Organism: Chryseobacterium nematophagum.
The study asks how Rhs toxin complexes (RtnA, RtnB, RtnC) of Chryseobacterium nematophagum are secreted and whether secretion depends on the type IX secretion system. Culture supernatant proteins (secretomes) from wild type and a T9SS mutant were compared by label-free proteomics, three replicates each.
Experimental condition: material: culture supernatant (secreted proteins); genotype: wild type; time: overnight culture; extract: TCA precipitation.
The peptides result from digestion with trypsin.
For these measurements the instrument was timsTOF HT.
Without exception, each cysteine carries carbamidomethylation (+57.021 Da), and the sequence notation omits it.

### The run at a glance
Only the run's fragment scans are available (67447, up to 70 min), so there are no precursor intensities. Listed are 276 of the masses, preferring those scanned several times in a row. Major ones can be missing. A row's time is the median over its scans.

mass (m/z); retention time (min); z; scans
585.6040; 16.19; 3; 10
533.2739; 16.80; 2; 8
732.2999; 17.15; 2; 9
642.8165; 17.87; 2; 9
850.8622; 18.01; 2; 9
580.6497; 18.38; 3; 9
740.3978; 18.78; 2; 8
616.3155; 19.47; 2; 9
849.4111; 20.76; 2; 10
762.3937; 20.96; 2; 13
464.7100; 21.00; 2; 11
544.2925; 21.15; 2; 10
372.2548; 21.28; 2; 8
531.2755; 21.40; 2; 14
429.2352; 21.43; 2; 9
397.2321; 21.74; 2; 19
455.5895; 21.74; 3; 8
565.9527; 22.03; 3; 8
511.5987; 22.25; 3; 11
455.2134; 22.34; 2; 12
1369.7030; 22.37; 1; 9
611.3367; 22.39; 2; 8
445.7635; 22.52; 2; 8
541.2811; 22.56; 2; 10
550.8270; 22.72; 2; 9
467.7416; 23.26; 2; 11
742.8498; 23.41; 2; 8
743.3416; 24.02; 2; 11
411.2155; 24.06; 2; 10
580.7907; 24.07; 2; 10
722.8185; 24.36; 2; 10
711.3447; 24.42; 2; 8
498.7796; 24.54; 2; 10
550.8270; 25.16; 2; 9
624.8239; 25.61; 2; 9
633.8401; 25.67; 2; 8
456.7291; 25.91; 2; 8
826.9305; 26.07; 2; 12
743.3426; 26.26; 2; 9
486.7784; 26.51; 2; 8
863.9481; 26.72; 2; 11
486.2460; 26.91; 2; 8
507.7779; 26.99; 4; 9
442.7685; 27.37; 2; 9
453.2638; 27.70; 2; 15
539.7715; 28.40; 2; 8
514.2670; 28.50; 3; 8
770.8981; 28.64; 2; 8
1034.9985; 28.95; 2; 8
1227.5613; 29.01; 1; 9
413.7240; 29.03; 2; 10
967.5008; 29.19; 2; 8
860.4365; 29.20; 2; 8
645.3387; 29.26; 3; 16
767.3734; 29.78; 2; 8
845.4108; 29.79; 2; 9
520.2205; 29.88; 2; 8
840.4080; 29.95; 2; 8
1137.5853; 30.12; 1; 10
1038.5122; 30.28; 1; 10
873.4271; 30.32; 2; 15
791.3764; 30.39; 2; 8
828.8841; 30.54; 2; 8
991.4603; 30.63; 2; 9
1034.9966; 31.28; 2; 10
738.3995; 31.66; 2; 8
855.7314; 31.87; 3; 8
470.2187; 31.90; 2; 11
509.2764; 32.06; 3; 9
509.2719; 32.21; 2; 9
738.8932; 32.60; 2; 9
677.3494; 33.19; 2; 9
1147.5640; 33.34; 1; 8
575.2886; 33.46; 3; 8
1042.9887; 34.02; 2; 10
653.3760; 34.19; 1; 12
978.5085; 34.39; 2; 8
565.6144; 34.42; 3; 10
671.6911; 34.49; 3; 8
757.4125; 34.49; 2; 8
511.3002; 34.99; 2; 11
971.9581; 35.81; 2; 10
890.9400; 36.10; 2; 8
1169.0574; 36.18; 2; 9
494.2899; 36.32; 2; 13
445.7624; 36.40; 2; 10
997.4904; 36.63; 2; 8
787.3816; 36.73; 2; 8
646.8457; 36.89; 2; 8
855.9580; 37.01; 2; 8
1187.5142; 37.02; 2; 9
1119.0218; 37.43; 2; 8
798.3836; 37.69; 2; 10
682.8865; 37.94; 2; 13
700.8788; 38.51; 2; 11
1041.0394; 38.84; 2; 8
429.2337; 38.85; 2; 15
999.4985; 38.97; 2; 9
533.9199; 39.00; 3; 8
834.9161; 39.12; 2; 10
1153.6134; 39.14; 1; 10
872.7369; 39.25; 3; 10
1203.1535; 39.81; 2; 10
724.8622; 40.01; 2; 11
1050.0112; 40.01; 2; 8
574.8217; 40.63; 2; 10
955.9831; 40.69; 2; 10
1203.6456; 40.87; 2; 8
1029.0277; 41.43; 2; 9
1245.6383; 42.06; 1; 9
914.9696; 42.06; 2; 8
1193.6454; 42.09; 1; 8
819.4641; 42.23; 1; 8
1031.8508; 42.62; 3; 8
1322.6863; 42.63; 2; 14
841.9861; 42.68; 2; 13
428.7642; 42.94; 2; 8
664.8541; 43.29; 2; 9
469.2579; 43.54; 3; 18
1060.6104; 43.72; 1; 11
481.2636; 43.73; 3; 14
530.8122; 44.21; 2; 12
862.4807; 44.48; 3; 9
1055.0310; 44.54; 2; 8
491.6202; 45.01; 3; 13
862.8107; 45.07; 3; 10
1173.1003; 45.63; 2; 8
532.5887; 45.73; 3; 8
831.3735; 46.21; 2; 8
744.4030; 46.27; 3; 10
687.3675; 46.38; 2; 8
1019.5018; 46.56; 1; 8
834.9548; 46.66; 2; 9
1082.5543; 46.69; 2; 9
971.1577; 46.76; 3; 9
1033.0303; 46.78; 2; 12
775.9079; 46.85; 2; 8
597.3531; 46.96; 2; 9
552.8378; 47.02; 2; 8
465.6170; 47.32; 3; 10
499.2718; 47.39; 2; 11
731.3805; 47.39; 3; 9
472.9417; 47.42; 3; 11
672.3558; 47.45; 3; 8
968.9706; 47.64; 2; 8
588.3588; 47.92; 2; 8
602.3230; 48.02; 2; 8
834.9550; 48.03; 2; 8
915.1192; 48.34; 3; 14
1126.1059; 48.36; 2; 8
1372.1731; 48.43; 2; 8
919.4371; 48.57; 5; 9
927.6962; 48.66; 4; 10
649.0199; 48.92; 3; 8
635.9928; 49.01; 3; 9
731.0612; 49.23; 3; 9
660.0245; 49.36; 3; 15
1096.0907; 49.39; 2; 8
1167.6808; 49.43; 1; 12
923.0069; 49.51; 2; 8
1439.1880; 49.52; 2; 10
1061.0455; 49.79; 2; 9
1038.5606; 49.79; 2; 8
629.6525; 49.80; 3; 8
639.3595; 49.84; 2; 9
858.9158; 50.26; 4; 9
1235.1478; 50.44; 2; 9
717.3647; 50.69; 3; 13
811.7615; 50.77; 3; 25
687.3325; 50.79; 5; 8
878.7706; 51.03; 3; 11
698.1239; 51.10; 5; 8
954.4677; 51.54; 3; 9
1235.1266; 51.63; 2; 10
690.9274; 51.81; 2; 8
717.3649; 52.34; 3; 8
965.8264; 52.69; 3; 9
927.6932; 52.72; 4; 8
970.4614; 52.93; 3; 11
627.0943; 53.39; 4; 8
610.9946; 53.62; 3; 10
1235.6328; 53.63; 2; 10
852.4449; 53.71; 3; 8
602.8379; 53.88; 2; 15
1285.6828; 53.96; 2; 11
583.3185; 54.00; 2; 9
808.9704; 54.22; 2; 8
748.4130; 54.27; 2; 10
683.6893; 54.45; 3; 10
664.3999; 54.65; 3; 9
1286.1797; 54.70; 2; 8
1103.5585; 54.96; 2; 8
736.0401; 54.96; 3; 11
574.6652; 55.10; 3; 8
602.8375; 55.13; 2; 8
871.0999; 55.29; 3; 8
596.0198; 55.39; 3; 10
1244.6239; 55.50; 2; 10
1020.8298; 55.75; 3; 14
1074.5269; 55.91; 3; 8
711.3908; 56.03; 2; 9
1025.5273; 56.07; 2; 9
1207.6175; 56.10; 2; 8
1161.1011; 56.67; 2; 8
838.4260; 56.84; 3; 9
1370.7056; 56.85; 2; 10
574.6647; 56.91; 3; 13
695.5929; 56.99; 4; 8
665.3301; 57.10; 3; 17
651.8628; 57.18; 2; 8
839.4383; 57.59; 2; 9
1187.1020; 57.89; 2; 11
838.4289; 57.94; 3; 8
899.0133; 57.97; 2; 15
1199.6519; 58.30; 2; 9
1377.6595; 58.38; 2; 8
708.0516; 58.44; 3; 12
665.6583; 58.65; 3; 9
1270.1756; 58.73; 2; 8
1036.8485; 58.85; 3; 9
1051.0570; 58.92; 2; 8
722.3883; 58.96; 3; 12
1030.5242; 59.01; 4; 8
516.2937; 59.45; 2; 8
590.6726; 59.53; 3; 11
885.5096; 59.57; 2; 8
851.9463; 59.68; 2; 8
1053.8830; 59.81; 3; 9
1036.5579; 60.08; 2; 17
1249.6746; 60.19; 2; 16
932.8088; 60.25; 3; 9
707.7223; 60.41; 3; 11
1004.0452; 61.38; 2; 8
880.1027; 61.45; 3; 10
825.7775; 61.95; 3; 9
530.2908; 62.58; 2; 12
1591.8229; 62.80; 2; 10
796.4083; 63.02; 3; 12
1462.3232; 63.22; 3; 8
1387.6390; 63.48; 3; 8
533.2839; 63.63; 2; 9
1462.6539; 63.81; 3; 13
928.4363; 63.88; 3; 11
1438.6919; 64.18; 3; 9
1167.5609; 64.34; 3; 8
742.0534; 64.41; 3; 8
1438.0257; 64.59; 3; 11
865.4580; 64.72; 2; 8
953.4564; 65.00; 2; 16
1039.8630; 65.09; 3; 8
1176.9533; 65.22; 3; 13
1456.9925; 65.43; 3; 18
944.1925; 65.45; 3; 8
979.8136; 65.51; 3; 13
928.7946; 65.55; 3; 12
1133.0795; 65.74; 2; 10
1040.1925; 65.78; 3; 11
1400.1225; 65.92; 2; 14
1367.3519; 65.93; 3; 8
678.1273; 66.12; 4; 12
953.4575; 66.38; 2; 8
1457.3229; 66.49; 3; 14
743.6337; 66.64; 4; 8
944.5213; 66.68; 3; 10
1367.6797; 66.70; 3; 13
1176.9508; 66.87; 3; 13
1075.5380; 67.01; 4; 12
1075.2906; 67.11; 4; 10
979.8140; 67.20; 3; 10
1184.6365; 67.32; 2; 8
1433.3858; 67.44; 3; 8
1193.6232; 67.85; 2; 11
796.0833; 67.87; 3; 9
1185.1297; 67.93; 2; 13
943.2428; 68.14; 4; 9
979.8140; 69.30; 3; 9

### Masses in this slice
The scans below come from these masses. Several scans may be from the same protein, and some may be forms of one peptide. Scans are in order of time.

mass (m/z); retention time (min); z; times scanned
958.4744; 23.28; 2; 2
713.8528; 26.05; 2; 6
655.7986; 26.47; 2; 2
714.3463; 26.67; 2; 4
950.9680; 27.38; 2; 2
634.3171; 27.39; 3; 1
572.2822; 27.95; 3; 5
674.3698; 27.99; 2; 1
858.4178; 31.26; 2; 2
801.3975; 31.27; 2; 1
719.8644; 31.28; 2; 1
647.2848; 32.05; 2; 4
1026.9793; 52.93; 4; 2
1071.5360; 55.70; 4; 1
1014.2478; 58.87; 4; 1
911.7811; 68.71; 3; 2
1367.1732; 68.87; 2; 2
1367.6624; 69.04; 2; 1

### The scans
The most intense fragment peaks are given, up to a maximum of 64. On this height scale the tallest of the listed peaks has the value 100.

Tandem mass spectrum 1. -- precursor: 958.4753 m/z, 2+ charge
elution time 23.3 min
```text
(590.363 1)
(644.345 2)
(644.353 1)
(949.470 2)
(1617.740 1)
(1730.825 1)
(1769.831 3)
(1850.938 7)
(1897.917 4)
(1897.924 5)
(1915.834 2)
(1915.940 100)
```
Identified fragments: y5 at 644.353 | y12 at 1617.740 | y13 +L at 1730.825 | b5 at 590.363 | b14 at 1769.831 | prec-H2O++ at 949.470 | prec at 1915.940
Rank 1: GKLYKQEM[Oxidation]YDHNFVK
Assignment confidence: 90%
Source protein: RHS repeat protein (D1632_15390, A0A3M7L862)

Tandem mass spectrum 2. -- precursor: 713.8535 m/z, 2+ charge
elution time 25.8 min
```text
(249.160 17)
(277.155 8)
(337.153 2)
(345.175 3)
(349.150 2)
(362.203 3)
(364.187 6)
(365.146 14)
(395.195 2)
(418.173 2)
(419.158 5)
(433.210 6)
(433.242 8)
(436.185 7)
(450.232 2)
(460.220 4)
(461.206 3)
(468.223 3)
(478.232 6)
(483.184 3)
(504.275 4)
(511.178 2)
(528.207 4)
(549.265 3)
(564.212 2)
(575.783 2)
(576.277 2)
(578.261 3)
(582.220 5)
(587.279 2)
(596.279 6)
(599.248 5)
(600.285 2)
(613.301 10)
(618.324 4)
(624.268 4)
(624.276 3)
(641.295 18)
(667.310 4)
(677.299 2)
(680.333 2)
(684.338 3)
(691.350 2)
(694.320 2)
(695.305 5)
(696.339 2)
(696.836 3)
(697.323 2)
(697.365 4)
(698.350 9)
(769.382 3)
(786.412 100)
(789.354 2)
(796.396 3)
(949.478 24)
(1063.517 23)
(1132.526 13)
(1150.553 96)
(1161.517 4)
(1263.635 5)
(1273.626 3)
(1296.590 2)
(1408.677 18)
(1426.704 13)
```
Identified fragments: y3 +NTK at 362.203 | y4 +A at 433.242 | y5 +A at 504.275 | y6 +N at 618.324 | y8 +AP at 786.412 | y9 +Y at 949.478 | y10 +N at 1063.517 | y11 +S at 1150.553 | y11++ at 575.783 | y12 +I at 1263.635 | b2 +YI at 277.155 | b3 +S at 364.187 | b4 +N at 478.232 | b5 +Y at 641.295 | y3-NH3 at 345.175 | y7-H2O at 697.365 | y7-NH3 at 698.350 | y8-NH3 at 769.382 | y11-H2O at 1132.526 | b4-H2O at 460.220 | b4-NH3 at 461.206 | b5-NH3 at 624.268 | b6-H2O at 694.320 | b6-NH3 at 695.305 | a2 at 249.160 | a5 at 613.301 | prec at 1426.704 | internal NYA at 349.150 | internal SNY at 365.146 | internal SNYA at 436.185 | internal PNAAN at 468.223
Rank 1: YISNYAPNAANTK
Assignment confidence: 99%
Source protein: RHS repeat protein (D1632_15390, A0A3M7L862)

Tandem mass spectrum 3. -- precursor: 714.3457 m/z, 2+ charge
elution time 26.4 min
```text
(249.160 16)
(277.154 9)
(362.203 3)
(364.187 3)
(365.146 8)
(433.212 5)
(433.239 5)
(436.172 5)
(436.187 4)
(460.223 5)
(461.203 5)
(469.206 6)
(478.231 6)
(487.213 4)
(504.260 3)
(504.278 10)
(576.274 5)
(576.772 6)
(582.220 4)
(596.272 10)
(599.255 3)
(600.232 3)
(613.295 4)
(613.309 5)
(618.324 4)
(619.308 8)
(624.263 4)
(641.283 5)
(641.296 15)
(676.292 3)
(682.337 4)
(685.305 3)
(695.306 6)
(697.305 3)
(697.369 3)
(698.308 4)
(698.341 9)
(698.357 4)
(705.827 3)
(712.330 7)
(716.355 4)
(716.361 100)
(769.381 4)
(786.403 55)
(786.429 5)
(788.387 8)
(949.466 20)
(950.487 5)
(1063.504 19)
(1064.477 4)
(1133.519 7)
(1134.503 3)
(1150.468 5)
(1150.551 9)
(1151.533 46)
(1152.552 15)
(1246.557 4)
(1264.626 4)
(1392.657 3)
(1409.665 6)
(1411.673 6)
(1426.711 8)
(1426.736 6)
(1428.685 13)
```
Identified fragments: y3 +NTK at 362.203 | y4 +A at 433.239 | y5 +A at 504.278 | y6 +N at 618.324 | y8 +AP at 786.403 | y9 +Y at 949.466 | y10 +N at 1063.504 | y11 +S at 1150.551 | b2 +YI at 277.154 | b3 +S at 364.187 | b4 +N at 478.231 | b5 +Y at 641.296 | b6 +A at 712.330 | y7-H2O at 697.369 | y7-NH3 at 698.341 | y8-NH3 at 769.381 | y11-NH3 at 1133.519 | b4-H2O at 460.223 | b4-NH3 at 461.203 | b5-NH3 at 624.263 | b6-NH3 at 695.306 | a2 at 249.160 | a5 at 613.295 | internal SNY at 365.146
Rank 1: YISNYAPNAANTK picked at isotope +1
Assignment confidence: 70%
Not ruled out: YISNYAPN[Deamidated]AANTK (15%)
A deamidated peptide is hard to tell from a heavier isotope of the unmodified one.
Source protein: RHS repeat protein (D1632_15390, A0A3M7L862)

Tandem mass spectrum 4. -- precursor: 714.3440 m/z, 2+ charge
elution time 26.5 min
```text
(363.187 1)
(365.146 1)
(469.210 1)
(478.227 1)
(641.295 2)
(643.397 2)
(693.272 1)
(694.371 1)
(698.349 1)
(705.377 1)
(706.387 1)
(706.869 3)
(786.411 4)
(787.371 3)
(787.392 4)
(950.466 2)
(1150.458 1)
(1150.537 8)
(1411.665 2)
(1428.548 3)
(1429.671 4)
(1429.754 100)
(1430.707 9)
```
Against scan 2, this peptide measures about 0.98 Da heavier. The peaks in common include that scan's b4 and b5. Shifted by that mass: that scan's y3 to 363.187, y8 to 787.392, y9 to 950.466.
Identified fragments: y3 +N[Deamidated]TK at 363.187 | y8 at 787.392 | y9 +Y at 950.466 | b4 at 478.227 | b5 +Y at 641.295 | y7-H2O at 698.349
Rank 1: YISNYAPNAAN[Deamidated]TK
Assignment confidence: 60%
Not ruled out: YISNYAPN[Deamidated]AANTK (5%)
These differ only in where the modification sits.
Source protein: RHS repeat protein (D1632_15390, A0A3M7L862), if the peptide is right

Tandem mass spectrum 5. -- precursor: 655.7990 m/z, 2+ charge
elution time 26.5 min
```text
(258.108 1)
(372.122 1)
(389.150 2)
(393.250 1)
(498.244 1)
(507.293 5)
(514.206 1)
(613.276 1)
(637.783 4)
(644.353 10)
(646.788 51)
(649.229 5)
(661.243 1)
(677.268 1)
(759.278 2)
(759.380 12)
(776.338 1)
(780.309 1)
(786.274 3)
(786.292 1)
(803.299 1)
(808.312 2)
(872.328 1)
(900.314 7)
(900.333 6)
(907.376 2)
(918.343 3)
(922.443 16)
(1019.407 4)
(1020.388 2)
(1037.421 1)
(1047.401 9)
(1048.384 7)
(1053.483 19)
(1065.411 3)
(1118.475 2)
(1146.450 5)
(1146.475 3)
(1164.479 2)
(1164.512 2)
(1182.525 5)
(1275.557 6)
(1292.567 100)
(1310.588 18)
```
Identified fragments: y3 +FVK at 393.250 | y4 +N at 507.293 | y5 +H at 644.353 | y6 +D at 759.380 | y7 +Y at 922.443 | y8 +M at 1053.483 | y9 +E at 1182.525 | b2 +QE at 258.108 | b3 +M at 389.150 | b7 at 918.343 | b8 +F at 1065.411 | b9 +V at 1164.479 | y9-H2O at 1164.512 | b3-NH3 at 372.122 | b5-H2O at 649.229 | b6-H2O at 786.292 | b7-H2O at 900.333 | b8-H2O at 1047.401 | b8-NH3 at 1048.384 | b9-H2O at 1146.475 | a8 at 1037.421 | prec-H2O++ at 646.788 | prec at 1310.588 | internal HNFV at 498.244 | internal DHNF at 514.206
Rank 1: QEMYDHNFVK
Assignment confidence: 99%
Source protein: RHS repeat protein (D1632_15390, A0A3M7L862)

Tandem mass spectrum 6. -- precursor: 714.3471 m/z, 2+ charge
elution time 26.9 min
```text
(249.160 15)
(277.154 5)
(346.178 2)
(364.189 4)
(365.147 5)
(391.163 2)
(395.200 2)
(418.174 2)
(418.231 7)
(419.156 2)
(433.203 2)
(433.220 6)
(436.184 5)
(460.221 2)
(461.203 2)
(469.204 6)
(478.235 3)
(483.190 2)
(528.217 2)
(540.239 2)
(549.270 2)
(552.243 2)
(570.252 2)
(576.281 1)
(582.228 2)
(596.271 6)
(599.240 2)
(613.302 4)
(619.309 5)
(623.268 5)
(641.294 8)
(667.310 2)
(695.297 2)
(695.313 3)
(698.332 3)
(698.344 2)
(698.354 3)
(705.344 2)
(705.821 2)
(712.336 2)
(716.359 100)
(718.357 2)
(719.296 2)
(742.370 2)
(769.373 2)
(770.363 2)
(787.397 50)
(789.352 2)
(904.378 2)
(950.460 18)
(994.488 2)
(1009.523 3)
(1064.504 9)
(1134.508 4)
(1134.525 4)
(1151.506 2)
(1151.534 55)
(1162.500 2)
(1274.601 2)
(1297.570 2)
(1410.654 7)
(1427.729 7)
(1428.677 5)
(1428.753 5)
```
Against scan 2, this peptide measures about 0.99 Da heavier. The peaks in common include scan 2's b2, b3, b4 and b5. Shifted by that mass: scan 2's y6 to 619.309, y8 to 787.397, y9 to 950.460, y10 to 1064.504, y11 to 1151.534.
Identified fragments: y6 at 619.309 | y7 +P at 716.359 | y8 +A at 787.397 | y9 +Y at 950.460 | y10 +N at 1064.504 | y11 +S at 1151.534 | y11++ at 576.281 | b2 +YI at 277.154 | b3 +S at 364.189 | b4 +N at 478.235 | b5 +Y at 641.294 | b6 +A at 712.336 | y7-H2O at 698.344 | y8-H2O at 769.373 | y8-NH3 at 770.363 | y11-NH3 at 1134.508 | b3-H2O at 346.178 | b4-H2O at 460.221 | b4-NH3 at 461.203 | b6-NH3 at 695.297 | b11-H2O at 1162.500 | a2 at 249.160 | a5 at 613.302 | prec-H2O++ at 705.344 | prec-NH3++ at 705.821 | internal SNY at 365.147 | internal SNYA at 436.184 | internal PN[Deamidated]AAN at 469.204 | internal PN[Deamidated]AANT at 570.252
Rank 1: YISNYAPN[Deamidated]AANTK
Assignment confidence: 65%
Not ruled out: YISNYAPNAAN[Deamidated]TK (30%)
These differ only in where the modification sits.
Source protein: RHS repeat protein (D1632_15390, A0A3M7L862)

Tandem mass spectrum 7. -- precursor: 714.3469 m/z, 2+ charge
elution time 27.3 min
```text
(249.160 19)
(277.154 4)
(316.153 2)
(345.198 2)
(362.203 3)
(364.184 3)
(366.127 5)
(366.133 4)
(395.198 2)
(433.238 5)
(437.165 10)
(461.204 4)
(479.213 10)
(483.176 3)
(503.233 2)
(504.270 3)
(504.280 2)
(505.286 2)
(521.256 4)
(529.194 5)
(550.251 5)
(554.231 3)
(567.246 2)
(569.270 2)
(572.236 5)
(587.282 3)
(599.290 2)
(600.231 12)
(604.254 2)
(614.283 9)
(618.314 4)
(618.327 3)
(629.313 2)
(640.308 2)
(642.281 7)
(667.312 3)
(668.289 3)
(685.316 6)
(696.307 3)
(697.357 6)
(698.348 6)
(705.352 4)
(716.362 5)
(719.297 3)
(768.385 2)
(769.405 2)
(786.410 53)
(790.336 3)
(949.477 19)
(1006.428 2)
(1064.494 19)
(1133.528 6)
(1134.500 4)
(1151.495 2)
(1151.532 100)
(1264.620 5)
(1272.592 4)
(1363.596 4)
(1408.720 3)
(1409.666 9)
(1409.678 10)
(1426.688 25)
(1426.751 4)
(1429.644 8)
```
Compared with scan 2, the neutral mass is about 0.99 Da heavier. Recurring here: scan 2's b2, b3, y3, y4, y5, y6, y8 and y9. Shifted by that mass: scan 2's b4 to 479.213, b5 to 642.281, y10 to 1064.494, y11 to 1151.532, y12 to 1264.620.
Identified fragments: y3 +NTK at 362.203 | y4 +A at 433.238 | y5 +A at 504.280 | y6 +N at 618.327 | y8 +AP at 786.410 | y9 +Y at 949.477 | y10 +N[Deamidated] at 1064.494 | y11 +S at 1151.532 | y12 +I at 1264.620 | b2 +YI at 277.154 | b3 +S at 364.184 | b4 +N[Deamidated] at 479.213 | b5 +Y at 642.281 | y7-H2O at 697.357 | y7-NH3 at 698.348 | y8-H2O at 768.385 | y11-H2O at 1133.528 | y11-NH3 at 1134.500 | b4-H2O at 461.204 | a2 at 249.160 | a5 at 614.283 | prec-H2O++ at 705.352 | internal ISN[Deamidated] at 316.153 | internal SN[Deamidated]Y at 366.127 | internal SN[Deamidated]YA at 437.165 | internal PNAANT at 569.270
Rank 1: YISN[Deamidated]YAPNAANTK
Assignment confidence: 99%
Source protein: RHS repeat protein (D1632_15390, A0A3M7L862)

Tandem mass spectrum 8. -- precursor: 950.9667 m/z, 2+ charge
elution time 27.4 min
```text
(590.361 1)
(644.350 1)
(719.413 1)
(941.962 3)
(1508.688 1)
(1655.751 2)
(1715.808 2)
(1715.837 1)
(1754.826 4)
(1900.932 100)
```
Relative to scan 1, this peptide measures about 15.02 Da lighter. The peaks in common include scan 1's b5 and y5. Moved by the same mass: that scan's b14 to 1754.826, y13 to 1715.808.
Identified fragments: y5 at 644.350 | y13 at 1715.808 | b5 at 590.361 | b6 +Q[Deamidated] at 719.413 | b12 at 1508.688 | b13 +F at 1655.751 | b14 +V at 1754.826 | prec-H2O++ at 941.962 | prec at 1900.932
Rank 1: GKLYKQ[Deamidated]EMYDHNFVK
Assignment confidence: 85%
Source protein: RHS repeat protein (D1632_15390, A0A3M7L862)

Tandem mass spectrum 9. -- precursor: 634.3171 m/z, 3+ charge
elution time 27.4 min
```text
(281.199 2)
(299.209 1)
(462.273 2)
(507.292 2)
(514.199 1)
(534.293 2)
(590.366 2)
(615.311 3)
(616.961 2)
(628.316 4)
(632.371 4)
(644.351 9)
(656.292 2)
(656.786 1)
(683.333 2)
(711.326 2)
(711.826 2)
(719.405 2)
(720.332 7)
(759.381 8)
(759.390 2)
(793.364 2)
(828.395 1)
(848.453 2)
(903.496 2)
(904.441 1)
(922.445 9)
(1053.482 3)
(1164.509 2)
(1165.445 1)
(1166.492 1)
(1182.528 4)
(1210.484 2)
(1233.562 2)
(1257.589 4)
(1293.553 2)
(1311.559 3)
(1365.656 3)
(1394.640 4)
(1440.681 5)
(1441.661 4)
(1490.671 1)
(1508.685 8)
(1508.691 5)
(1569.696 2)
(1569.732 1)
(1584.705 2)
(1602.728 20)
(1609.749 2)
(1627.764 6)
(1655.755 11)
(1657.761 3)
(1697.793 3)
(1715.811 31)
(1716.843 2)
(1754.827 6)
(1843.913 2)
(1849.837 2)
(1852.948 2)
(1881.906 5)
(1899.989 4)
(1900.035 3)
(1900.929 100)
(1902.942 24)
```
Same neutral mass as scan 8, at another charge and at about the same time. The peaks in common include scan 8's b5, b6, b12, b13, b14, y5 and y13.
Identified fragments: y4 at 507.292 | y5 +H at 644.351 | y6 +D at 759.381 | y7 +Y at 922.445 | y8 +M at 1053.482 | y9 +E at 1182.528 | y10 +Q[Deamidated] at 1311.559 | y10++ at 656.292 | y11++ +K at 720.332 | y12 +Y at 1602.728 | y13 +L at 1715.811 | y14 +K at 1843.913 | y14+++ at 615.311 | b3 +GKL at 299.209 | b4 +Y at 462.273 | b5 +K at 590.366 | b6 +Q[Deamidated] at 719.405 | b7 +E at 848.453 | b10 +MYD at 1257.589 | b11 +H at 1394.640 | b12 +N at 1508.685 | b13 +F at 1655.755 | b14 +V at 1754.827 | y7-H2O at 904.441 | y9-H2O at 1164.509 | y10-H2O at 1293.553 | y11-H2O++ at 711.326 | y11-NH3++ at 711.826 | y12-H2O at 1584.705 | y12-NH3++ at 793.364 | y13-H2O at 1697.793 | b3-H2O at 281.199 | b12-H2O at 1490.671 | a13 at 1627.764 | prec-H2O+++ at 628.316 | prec at 1900.929 | internal LYKQ[Deamidated] at 534.293
Rank 1: GKLYKQ[Deamidated]EMYDHNFVK
Assignment confidence: 99%
Source protein: RHS repeat protein (D1632_15390, A0A3M7L862)

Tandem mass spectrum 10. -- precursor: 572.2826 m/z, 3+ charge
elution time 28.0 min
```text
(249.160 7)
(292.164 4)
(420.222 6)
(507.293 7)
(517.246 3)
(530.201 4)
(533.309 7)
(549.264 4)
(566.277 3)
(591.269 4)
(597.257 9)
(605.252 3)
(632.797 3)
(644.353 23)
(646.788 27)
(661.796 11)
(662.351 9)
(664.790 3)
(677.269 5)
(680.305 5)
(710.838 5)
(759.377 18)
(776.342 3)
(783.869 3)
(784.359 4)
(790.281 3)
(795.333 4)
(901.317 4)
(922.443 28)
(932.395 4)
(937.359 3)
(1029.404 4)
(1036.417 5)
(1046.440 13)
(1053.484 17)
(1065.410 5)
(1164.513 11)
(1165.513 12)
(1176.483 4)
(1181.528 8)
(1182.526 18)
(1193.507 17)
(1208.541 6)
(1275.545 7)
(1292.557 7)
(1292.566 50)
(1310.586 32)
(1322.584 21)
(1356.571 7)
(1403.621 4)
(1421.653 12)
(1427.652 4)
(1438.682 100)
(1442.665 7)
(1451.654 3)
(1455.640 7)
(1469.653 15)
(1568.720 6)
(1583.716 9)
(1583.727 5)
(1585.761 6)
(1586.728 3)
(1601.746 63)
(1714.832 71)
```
Relative to scan 5, the neutral mass is about 404.24 Da heavier. Shared peaks include scan 5's y4, y5, y6, y7, y8 and y9. Shifted by that mass: that scan's b2 to 662.351 (b5 here), b7 to 1322.584 (b10 here), b8 to 1469.653 (b11 here), b9 to 1568.720 (b12 here).
Identified fragments: y4 at 507.293 | y5 +H at 644.353 | y6 +D at 759.377 | y7 +Y at 922.443 | y8 +M at 1053.484 | y9 +E at 1182.526 | y10 +Q at 1310.586 | y11 +K at 1438.682 | y12 +Y at 1601.746 | b4 at 533.309 | b5 +E at 662.351 | b9 at 1208.541 | b10 +N at 1322.584 | b10++ at 661.796 | b11 +F at 1469.653 | b12 +V at 1568.720 | y9-H2O at 1164.513 | y10-H2O at 1292.566 | y10-H2O++ at 646.788 | y11-NH3 at 1421.653 | y11-H2O++ at 710.838 | y12-H2O at 1583.727 | b11-H2O at 1451.654 | a2 at 249.160 | prec-H2O+++ at 566.277 | prec at 1714.832 | internal YK at 292.164 | internal YKQ at 420.222 | internal KQEM at 517.246 | internal YDHN at 530.201 | internal YKQE at 549.264 | y9-H2O isotope at 1165.513
Rank 1: LYKQEMYDHNFVK
Assignment confidence: 99%
Source protein: RHS repeat protein (D1632_15390, A0A3M7L862)

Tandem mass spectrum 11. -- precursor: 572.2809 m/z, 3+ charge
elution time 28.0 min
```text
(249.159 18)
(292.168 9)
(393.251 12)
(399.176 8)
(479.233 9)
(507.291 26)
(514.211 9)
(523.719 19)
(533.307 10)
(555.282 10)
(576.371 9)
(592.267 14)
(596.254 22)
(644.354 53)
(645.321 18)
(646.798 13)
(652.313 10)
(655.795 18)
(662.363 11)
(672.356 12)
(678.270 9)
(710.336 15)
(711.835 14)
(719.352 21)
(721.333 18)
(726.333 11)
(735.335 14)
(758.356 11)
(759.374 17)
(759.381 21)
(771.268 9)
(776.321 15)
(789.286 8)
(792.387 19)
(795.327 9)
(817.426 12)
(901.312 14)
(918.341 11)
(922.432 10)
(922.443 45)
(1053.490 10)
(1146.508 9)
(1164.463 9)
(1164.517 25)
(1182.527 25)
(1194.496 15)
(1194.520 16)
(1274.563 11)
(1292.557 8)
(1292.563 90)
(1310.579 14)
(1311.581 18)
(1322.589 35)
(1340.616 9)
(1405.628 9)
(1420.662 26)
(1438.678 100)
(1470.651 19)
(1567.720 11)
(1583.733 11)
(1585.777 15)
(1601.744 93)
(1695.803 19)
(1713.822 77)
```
Same precursor as scan 10 and at about the same time. Shared peaks include scan 10's y5, y6, y7, y8, y9, y10, y11 and y12.
Identified fragments: y3 +FVK at 393.251 | y4 +N at 507.291 | y5 +H at 644.354 | y6 +D at 759.381 | y7 +Y at 922.443 | y8 +M at 1053.490 | y9 +E at 1182.527 | y10 +Q at 1310.579 | y10++ at 655.795 | y11 +K at 1438.678 | y12 +Y at 1601.744 | b4 at 533.307 | b10 at 1322.589 | b11++ +F at 735.335 | y9-H2O at 1164.517 | y10-H2O at 1292.563 | y10-H2O++ at 646.798 | y11-H2O at 1420.662 | y12-H2O at 1583.733 | b5-NH3 at 645.321 | b9-NH3++ at 596.254 | b11-H2O++ at 726.333 | a2 at 249.159 | internal YK at 292.168 | internal HNF at 399.176 | y10 isotope at 1311.581
Rank 1: LYKQEMYDHNFVK
Assignment confidence: 99%
Source protein: RHS repeat protein (D1632_15390, A0A3M7L862)

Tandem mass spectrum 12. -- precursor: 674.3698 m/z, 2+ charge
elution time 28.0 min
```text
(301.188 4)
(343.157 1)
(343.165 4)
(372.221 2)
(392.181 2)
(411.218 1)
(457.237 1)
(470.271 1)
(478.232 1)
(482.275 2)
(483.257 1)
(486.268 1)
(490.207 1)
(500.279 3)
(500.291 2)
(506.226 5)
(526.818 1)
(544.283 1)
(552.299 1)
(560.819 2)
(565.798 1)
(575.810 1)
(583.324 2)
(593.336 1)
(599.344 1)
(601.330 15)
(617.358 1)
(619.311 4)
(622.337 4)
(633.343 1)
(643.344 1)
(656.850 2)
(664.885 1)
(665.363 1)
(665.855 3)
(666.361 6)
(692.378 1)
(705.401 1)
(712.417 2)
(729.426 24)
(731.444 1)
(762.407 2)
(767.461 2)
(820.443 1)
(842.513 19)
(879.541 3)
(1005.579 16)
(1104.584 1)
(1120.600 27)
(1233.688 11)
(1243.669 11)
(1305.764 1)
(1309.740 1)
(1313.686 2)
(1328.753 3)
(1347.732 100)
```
Identified fragments: y3 +GPK at 301.188 | y4 +A at 372.221 | y5 +Q at 500.279 | y6 +T at 601.330 | y7 +K at 729.426 | y8 +L at 842.513 | y9 +Y at 1005.579 | y10 +D at 1120.600 | y11 +L at 1233.688 | b3 +NLD at 343.157 | b4 +Y at 506.226 | b5 +L at 619.311 | b10 at 1104.584 | y5-NH3 at 483.257 | y6-H2O at 583.324 | y10-NH3++ at 552.299 | b10-NH3++ at 544.283 | a4 at 478.232 | prec-H2O++ at 665.363 | prec-NH3++ at 665.855 | prec at 1347.732 | internal LDY at 392.181
Rank 1: NLDYLKTQAGPK
Assignment confidence: 99%
Source protein: RHS repeat protein (D1632_15390, A0A3M7L862)

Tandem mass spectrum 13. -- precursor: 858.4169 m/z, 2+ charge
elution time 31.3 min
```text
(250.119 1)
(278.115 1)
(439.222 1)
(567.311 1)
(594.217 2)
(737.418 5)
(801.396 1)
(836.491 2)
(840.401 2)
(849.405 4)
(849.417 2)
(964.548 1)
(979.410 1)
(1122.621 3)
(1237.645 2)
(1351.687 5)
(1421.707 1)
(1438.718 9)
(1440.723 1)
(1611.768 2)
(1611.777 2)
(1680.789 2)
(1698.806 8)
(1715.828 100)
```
Identified fragments: y3 +EYK at 439.222 | y4 +K at 567.311 | y6 +GL at 737.418 | y7 +V at 836.491 | y8 +Q at 964.548 | y10 +GT at 1122.621 | y11 +D at 1237.645 | y12 +N at 1351.687 | y13 +S at 1438.718 | y14++ +Y at 801.396 | b2 +NY at 278.115 | b5 +SND at 594.217 | b9 at 979.410 | y13-NH3 at 1421.707 | a2 at 250.119 | prec-H2O++ at 849.405 | prec at 1715.828
Rank 1: NYSNDGTQVGLKEYK
Assignment confidence: 99%
Source protein: RHS repeat protein (D1632_15390, A0A3M7L862)

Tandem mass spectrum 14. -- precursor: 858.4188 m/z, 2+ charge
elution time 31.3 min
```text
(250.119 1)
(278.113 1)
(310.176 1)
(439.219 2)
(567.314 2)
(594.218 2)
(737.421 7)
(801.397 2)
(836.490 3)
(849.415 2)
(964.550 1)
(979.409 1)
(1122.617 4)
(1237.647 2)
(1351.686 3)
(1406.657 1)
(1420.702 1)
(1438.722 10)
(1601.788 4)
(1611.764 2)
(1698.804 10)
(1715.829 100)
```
Same precursor as scan 13 and at about the same time. The peaks in common include that scan's y6, y7, y8, y10, y11, y12, y13 and y14++.
Identified fragments: y2 +YK at 310.176 | y3 +E at 439.219 | y4 +K at 567.314 | y6 +GL at 737.421 | y7 +V at 836.490 | y8 +Q at 964.550 | y10 +GT at 1122.617 | y11 +D at 1237.647 | y12 +N at 1351.686 | y13 +S at 1438.722 | y14 +Y at 1601.788 | y14++ at 801.397 | b2 +NY at 278.113 | b5 +SND at 594.218 | b9 at 979.409 | b13 at 1406.657 | y13-H2O at 1420.702 | a2 at 250.119 | prec-H2O++ at 849.415 | prec at 1715.829
Rank 1: NYSNDGTQVGLKEYK
Assignment confidence: 99%
Source protein: RHS repeat protein (D1632_15390, A0A3M7L862)

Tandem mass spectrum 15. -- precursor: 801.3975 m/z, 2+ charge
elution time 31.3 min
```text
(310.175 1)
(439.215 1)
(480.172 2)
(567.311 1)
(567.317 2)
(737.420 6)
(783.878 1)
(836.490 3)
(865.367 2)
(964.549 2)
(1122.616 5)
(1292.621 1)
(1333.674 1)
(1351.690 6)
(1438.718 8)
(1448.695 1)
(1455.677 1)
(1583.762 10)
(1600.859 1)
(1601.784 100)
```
Against scan 13, the neutral mass is about 114.04 Da lighter. Recurring here: that scan's y3, y4, y6, y7, y8, y10, y12 and y13. Shifted by that mass: that scan's b5 to 480.172 (b4 here), b9 to 865.367 (b8 here).
Identified fragments: y2 +YK at 310.175 | y3 +E at 439.215 | y4 +K at 567.317 | y6 +GL at 737.420 | y7 +V at 836.490 | y8 +Q at 964.549 | y10 +GT at 1122.616 | y12 +ND at 1351.690 | y13 +S at 1438.718 | b4 at 480.172 | b8 at 865.367 | b12 at 1292.621 | b13 +Y at 1455.677 | y12-H2O at 1333.674 | prec at 1601.784
Rank 1: YSNDGTQVGLKEYK
Assignment confidence: 99%
Source protein: RHS repeat protein (D1632_15390, A0A3M7L862)

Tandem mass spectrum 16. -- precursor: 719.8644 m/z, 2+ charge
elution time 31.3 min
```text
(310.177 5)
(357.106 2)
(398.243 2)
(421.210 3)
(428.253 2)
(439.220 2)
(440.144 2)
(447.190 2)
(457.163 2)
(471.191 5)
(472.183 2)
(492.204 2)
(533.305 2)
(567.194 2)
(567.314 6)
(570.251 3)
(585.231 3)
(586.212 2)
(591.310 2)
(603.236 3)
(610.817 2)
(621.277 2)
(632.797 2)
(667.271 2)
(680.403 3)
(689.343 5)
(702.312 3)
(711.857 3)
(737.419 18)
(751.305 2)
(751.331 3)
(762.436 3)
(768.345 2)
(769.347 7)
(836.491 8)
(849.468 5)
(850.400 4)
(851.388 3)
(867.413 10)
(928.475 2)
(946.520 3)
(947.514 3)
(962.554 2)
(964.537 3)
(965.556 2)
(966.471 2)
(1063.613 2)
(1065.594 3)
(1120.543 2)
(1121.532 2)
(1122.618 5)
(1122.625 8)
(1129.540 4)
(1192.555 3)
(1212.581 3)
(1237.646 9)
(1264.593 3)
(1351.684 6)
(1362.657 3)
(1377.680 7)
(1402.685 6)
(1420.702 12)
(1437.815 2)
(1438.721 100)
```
Relative to scan 15, the neutral mass is about 163.07 Da lighter. The peaks in common include scan 15's y2, y3, y4, y6, y7, y8, y10 and y12. Moved by the same mass: scan 15's b8 to 702.312 (b7 here), b12 to 1129.540 (b11 here).
Identified fragments: y2 +YK at 310.177 | y3 +E at 439.220 | y4 +K at 567.314 | y5 +L at 680.403 | y6 +G at 737.419 | y7 +V at 836.491 | y8 +Q at 964.537 | y9 +T at 1065.594 | y9++ at 533.305 | y10 +G at 1122.618 | y11 +D at 1237.646 | y12 +N at 1351.684 | b6 at 603.236 | b7 +V at 702.312 | b11 at 1129.540 | y3-H2O at 421.210 | y8-NH3 at 947.514 | y11-NH3++ at 610.817 | b4-NH3 at 357.106 | b5-H2O at 457.163 | b6-H2O at 585.231 | b6-NH3 at 586.212 | prec at 1438.721 | internal QVGL at 398.243 | internal GLKE at 428.253
Rank 1: SNDGTQVGLKEYK
Assignment confidence: 99%
Source protein: RHS repeat protein (D1632_15390, A0A3M7L862)

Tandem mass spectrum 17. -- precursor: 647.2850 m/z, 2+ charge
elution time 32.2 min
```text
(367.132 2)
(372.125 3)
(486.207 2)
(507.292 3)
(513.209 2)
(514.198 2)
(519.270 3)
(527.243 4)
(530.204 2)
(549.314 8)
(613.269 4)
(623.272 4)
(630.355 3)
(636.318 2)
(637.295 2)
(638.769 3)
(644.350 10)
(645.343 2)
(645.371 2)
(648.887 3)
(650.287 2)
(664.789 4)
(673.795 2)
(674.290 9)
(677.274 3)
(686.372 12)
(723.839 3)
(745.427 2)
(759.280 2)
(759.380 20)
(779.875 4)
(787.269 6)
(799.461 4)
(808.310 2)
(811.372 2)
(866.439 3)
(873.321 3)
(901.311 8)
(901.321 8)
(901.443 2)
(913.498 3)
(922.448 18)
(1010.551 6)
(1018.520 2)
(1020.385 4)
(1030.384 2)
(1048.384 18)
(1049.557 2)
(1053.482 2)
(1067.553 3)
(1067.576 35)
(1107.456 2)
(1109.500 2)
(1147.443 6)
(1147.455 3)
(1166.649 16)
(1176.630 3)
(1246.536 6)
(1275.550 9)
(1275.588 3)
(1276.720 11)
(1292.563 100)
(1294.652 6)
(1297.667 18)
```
Against scan 5, the neutral mass is about 17.03 Da lighter. The peaks in common include that scan's y4, y5, y6, y7 and y8. Moved by the same mass: scan 5's b3 to 372.125, b7 to 901.311, b8 to 1048.384, b9 to 1147.455.
Identified fragments: y4 at 507.292 | y5 +H at 644.350 | y6 +D at 759.380 | y7 +Y at 922.448 | y8 +M at 1053.482 | y8++ at 527.243 | b3 +[Gln->pyro-Glu]-QEM at 372.125 | b6 +YDH at 787.269 | b7 +N at 901.311 | b8 +F at 1048.384 | b9 +V at 1147.455 | b8-H2O at 1030.384 | a6 at 759.280 | a7 at 873.321 | a8 at 1020.385 | prec-NH3++ at 638.769
Rank 1: [Gln->pyro-Glu]-QEMYDHNFVK
Assignment confidence: 99%
Source protein: RHS repeat protein (D1632_15390, A0A3M7L862)

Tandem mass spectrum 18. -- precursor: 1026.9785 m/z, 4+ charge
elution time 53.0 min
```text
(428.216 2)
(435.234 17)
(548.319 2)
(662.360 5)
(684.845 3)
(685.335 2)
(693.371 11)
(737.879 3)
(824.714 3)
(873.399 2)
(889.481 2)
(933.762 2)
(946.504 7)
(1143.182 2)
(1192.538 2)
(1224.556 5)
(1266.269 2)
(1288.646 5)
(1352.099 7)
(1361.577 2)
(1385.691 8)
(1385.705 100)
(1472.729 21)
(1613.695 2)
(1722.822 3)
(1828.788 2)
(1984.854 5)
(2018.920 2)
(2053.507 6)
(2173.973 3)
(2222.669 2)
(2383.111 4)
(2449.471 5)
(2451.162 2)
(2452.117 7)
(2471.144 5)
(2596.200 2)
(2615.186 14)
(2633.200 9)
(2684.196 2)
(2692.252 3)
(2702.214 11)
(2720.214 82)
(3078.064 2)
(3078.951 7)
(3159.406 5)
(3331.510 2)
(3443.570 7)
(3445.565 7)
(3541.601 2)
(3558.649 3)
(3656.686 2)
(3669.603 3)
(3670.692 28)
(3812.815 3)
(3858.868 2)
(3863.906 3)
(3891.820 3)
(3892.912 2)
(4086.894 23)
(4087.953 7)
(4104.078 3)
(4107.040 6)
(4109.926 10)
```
Identified fragments: y3 +PYR at 435.234 | y4 +L at 548.319 | y5 +N at 662.360 | y7 +NI at 889.481 | y8 +G at 946.504 | y11 +PNM at 1288.646 | y12 +P at 1385.705 | y13 +S at 1472.729 | y15 +SY at 1722.822 | b13 at 1613.695 | b15 +NT at 1828.788 | b17 +GV at 1984.854 | b21 at 2383.111 | b23 +SY at 2633.200 | b24 +S at 2720.214 | b28 at 3159.406 | b31 +GNI at 3443.570 | b33 +NL at 3670.692 | y12-NH3++ at 684.845 | b22-H2O at 2452.117 | b23-H2O at 2615.186 | b24-H2O at 2702.214 | b24-NH3++ at 1352.099
Rank 1: MYPDDPNFKEVYNNTGVTSPISYSPPNMGNINLPYR
Assignment confidence: 90%
Source protein: RHS repeat protein (D1632_15390, A0A3M7L862)

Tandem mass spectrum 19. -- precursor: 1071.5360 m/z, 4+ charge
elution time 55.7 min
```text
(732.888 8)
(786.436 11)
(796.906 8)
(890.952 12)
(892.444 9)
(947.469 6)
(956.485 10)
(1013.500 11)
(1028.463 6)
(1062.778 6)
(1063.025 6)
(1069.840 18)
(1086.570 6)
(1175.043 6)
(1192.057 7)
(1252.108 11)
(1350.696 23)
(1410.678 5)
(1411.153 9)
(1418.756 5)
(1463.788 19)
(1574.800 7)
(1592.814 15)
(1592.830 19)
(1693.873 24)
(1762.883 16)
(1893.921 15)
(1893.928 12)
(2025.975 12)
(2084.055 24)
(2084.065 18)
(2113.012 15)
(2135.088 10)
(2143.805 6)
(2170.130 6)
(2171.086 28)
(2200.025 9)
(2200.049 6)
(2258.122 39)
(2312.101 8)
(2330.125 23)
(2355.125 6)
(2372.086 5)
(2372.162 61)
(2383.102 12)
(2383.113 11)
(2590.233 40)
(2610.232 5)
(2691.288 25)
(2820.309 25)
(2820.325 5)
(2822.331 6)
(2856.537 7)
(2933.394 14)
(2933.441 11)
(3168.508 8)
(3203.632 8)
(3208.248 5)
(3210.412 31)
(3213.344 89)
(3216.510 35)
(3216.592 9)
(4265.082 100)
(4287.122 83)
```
Identified fragments: y18 at 2084.055 | y19 +S at 2171.086 | y20 +S at 2258.122 | y21 +N at 2372.162 | y22++ +M at 1252.108 | y23 +S at 2590.233 | y24 +T at 2691.288 | y25 +E at 2820.325 | y25++ at 1410.678 | y26 +I at 2933.394 | b7 at 786.436 | b12 at 1350.696 | b13 +I at 1463.788 | b14 +E at 1592.814 | b14++ at 796.906 | b15 +T at 1693.873 | b16++ +S at 890.952 | b18 +MN at 2025.975 | b18++ at 1013.500 | b19 +S at 2113.012 | b20 +S at 2200.049 | y21-NH3 at 2355.125 | b14-H2O at 1574.800 | b16-H2O at 1762.883 | b17-H2O at 1893.928 | b17-H2O++ at 947.469
Rank 1: TKESLQVYSSNIIETSMNSSPVLYSEVTEIENNKGYTK
Assignment confidence: 90%
Source protein: RHS repeat protein (D1632_15390, A0A3M7L862)

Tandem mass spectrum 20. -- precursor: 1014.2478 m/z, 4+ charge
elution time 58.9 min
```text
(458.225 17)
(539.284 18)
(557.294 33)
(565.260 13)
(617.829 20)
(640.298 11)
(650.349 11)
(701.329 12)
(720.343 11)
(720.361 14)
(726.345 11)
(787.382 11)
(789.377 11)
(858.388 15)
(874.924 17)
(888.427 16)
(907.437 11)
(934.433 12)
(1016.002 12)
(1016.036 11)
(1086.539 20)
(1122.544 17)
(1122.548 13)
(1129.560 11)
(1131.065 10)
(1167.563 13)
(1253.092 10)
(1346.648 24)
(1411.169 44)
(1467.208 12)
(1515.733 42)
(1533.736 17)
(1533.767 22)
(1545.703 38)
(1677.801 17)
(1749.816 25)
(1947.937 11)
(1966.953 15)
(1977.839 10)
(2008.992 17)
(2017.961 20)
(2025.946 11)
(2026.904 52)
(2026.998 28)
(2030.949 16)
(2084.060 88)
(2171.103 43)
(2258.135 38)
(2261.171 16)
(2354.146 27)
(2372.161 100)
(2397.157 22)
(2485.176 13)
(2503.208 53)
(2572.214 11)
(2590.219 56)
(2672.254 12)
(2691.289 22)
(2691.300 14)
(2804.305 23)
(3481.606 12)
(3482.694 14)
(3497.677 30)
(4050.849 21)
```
Relative to scan 19, the neutral mass is about 229.15 Da lighter. Shared peaks include scan 19's y18, y19, y20, y21, y23 and y24. Moved by the same mass: scan 19's b7 to 557.294 (b5 here).
Identified fragments: y18 at 2084.060 | y19 +S at 2171.103 | y20 +S at 2258.135 | y20++ at 1129.560 | y21 +N at 2372.161 | y22 +M at 2503.208 | y23 +S at 2590.219 | y24 +T at 2691.289 | y26++ +IE at 1467.208 | y31 at 3497.677 | b4 at 458.225 | b5 +V at 557.294 | b6 +Y at 720.361 | y21-H2O at 2354.146 | y22-H2O at 2485.176 | y23-H2O at 2572.214 | b5-H2O at 539.284 | b7-H2O at 789.377 | b12-NH3 at 1346.648 | b14-H2O at 1533.736
Rank 1: ESLQVYSSNIIETSMNSSPVLYSEVTEIENNKGYTK
Assignment confidence: 90%
Source protein: RHS repeat protein (D1632_15390, A0A3M7L862)

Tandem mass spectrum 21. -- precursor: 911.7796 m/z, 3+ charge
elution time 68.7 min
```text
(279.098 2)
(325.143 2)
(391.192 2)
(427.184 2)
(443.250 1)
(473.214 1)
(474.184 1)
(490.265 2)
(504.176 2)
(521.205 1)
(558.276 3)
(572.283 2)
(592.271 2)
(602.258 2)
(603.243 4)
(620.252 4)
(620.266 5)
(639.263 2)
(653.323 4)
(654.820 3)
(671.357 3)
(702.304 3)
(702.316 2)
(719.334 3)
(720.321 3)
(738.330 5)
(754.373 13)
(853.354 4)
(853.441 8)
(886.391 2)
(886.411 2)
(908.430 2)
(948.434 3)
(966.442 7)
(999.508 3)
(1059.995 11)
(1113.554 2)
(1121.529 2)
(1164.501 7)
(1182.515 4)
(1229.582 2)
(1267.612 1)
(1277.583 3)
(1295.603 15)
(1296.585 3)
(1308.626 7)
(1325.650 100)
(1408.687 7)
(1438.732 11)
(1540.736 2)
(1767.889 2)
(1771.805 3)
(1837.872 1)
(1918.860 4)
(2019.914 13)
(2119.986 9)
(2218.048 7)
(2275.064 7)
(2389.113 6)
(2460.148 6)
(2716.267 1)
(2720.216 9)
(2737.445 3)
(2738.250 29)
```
Identified fragments: y3 +TDR at 391.192 | y4 +V at 490.265 | y5 +Y at 653.323 | y6 +T at 754.373 | y7 +V at 853.441 | y11 at 1325.650 | y12 +I at 1438.732 | y15 +SEI at 1767.889 | b6 at 639.263 | b7 +V at 738.330 | b8 +D at 853.354 | b9 +I at 966.442 | b11 +SE at 1182.515 | b12 +I at 1295.603 | b13 +I at 1408.687 | y11-NH3 at 1308.626 | y11-NH3++ at 654.820 | b5-H2O at 474.184 | b7-H2O at 720.321 | b9-H2O at 948.434 | b11-H2O at 1164.501 | b12-H2O at 1277.583 | a12 at 1267.612 | internal ISEI at 443.250 | internal PNNF at 473.214 | internal PNNFV at 572.283
Rank 1: SSTTDFVDISEIIPNNFVTYVTDR
Assignment confidence: 99%
Source protein: RHS repeat protein (D1632_15390, A0A3M7L862)

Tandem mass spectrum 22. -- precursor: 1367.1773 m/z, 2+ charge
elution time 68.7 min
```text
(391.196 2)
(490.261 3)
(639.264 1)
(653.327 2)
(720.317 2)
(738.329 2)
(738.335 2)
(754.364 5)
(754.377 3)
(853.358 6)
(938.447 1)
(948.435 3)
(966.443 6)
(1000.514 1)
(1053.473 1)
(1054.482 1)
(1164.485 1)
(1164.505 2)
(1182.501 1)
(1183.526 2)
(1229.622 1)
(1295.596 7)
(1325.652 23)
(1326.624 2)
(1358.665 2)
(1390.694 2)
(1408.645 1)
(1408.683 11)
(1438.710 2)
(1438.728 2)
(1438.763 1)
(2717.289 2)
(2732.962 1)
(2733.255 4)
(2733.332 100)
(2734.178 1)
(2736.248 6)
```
The same neutral mass as scan 21, at another charge and at about the same time. Shared peaks include that scan's b12, b13, y3, y4, y5, y6, y11 and y12.
Identified fragments: y3 +TDR at 391.196 | y4 +V at 490.261 | y5 +Y at 653.327 | y6 +T at 754.377 | y8 +FV at 1000.514 | y11 +PNN at 1325.652 | y12 +I at 1438.728 | y21++ at 1229.622 | b6 at 639.264 | b7 +V at 738.329 | b8 +D at 853.358 | b9 +I at 966.443 | b10 +S at 1053.473 | b11 +E at 1182.501 | b12 +I at 1295.596 | b13 +I at 1408.683 | b7-H2O at 720.317 | b9-H2O at 948.435 | b11-H2O at 1164.505 | b13-H2O at 1390.694 | a9 at 938.447 | prec-NH3++ at 1358.665 | prec at 2733.332 | b10 isotope at 1054.482
Rank 1: SSTTDFVDISEIIPNNFVTYVTDR
Assignment confidence: 99%
Source protein: RHS repeat protein (D1632_15390, A0A3M7L862)

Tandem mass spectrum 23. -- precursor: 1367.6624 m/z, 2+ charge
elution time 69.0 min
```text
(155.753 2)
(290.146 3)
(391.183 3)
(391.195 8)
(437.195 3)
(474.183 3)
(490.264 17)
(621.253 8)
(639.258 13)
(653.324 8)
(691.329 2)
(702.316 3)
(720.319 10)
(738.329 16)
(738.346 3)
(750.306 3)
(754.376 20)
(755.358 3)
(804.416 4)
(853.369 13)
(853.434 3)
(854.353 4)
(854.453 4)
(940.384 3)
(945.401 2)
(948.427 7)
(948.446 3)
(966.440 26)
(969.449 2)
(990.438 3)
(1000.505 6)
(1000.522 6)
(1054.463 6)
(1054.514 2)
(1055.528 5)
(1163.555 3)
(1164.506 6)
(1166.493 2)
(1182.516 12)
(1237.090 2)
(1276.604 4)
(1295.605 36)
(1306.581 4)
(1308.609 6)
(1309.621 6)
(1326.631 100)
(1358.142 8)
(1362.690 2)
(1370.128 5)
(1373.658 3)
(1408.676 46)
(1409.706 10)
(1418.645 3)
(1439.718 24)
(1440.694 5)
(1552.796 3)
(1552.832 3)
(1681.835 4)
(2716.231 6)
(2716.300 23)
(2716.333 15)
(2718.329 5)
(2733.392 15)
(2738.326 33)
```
Relative to scan 22, this peptide measures about 0.97 Da heavier. The peaks in common include that scan's b11, b12, b13, y3, y4, y5, y6 and y8. Moved by the same mass: scan 22's y11 to 1326.631, y12 to 1439.718.
Identified fragments: y2 +DR at 290.146 | y3 +T at 391.195 | y4 +V at 490.264 | y5 +Y at 653.324 | y6 +T at 754.376 | y7 +V at 853.434 | y8 +F at 1000.505 | y11 +PNN[Deamidated] at 1326.631 | y12 +I at 1439.718 | y13 +I at 1552.796 | y14 +E at 1681.835 | b6 at 639.258 | b7 +V at 738.329 | b8 +D at 853.369 | b9 +I at 966.440 | b11 +SE at 1182.516 | b12 +I at 1295.605 | b13 +I at 1408.676 | y11-H2O at 1308.609 | y11-NH3 at 1309.621 | b5-H2O at 474.183 | b6-H2O at 621.253 | b7-H2O at 720.319 | b9-H2O at 948.427 | b11-H2O at 1164.506
Rank 1: SSTTDFVDISEIIPNN[Deamidated]FVTYVTDR
Assignment confidence: 75%
Not ruled out: SSTTDFVDISEIIPN[Deamidated]NFVTYVTDR (20%)
These differ only in where the modification sits.
Source protein: RHS repeat protein (D1632_15390, A0A3M7L862)

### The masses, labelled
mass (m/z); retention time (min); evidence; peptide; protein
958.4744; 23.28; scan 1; GKLYKQEM[Oxidation]YDHNFVK; RHS repeat protein (A0A3M7L862)
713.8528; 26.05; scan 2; YISNYAPNAANTK; RHS repeat protein (A0A3M7L862)
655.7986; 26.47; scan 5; QEMYDHNFVK; RHS repeat protein (A0A3M7L862)
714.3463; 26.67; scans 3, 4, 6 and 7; YISN[Deamidated]YAPNAANTK; RHS repeat protein (A0A3M7L862)
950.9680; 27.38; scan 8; GKLYKQ[Deamidated]EMYDHNFVK; RHS repeat protein (A0A3M7L862)
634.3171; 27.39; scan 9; GKLYKQ[Deamidated]EMYDHNFVK; RHS repeat protein (A0A3M7L862)
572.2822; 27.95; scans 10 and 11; LYKQEMYDHNFVK; RHS repeat protein (A0A3M7L862)
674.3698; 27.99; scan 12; NLDYLKTQAGPK; RHS repeat protein (A0A3M7L862)
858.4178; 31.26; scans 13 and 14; NYSNDGTQVGLKEYK; RHS repeat protein (A0A3M7L862)
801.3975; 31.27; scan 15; YSNDGTQVGLKEYK; RHS repeat protein (A0A3M7L862)
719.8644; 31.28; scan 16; SNDGTQVGLKEYK; RHS repeat protein (A0A3M7L862)
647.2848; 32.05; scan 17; [Gln->pyro-Glu]-QEMYDHNFVK; RHS repeat protein (A0A3M7L862)
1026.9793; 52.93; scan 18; MYPDDPNFKEVYNNTGVTSPISYSPPNMGNINLPYR; RHS repeat protein (A0A3M7L862)
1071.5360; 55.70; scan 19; TKESLQVYSSNIIETSMNSSPVLYSEVTEIENNKGYTK; RHS repeat protein (A0A3M7L862)
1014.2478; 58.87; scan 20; ESLQVYSSNIIETSMNSSPVLYSEVTEIENNKGYTK; RHS repeat protein (A0A3M7L862)
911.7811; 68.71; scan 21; SSTTDFVDISEIIPNNFVTYVTDR; RHS repeat protein (A0A3M7L862)
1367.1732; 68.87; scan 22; SSTTDFVDISEIIPNNFVTYVTDR; RHS repeat protein (A0A3M7L862)
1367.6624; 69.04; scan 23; SSTTDFVDISEIIPNN[Deamidated]FVTYVTDR (site uncertain); RHS repeat protein (A0A3M7L862)

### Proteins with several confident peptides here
- Scans 1, 2, 3, 5, 6, 7, 8, 9, 10, 11, 12, 13, 14, 15, 16, 17, 18, 19, 20, 21, 22 and 23: 12 peptides of RHS repeat protein (D1632_15390, A0A3M7L862). These scans cover residues 566-593, 604-653, 661-696, 703-717 and 720-743 of its 1014 residues. Scan 4 may belong here too.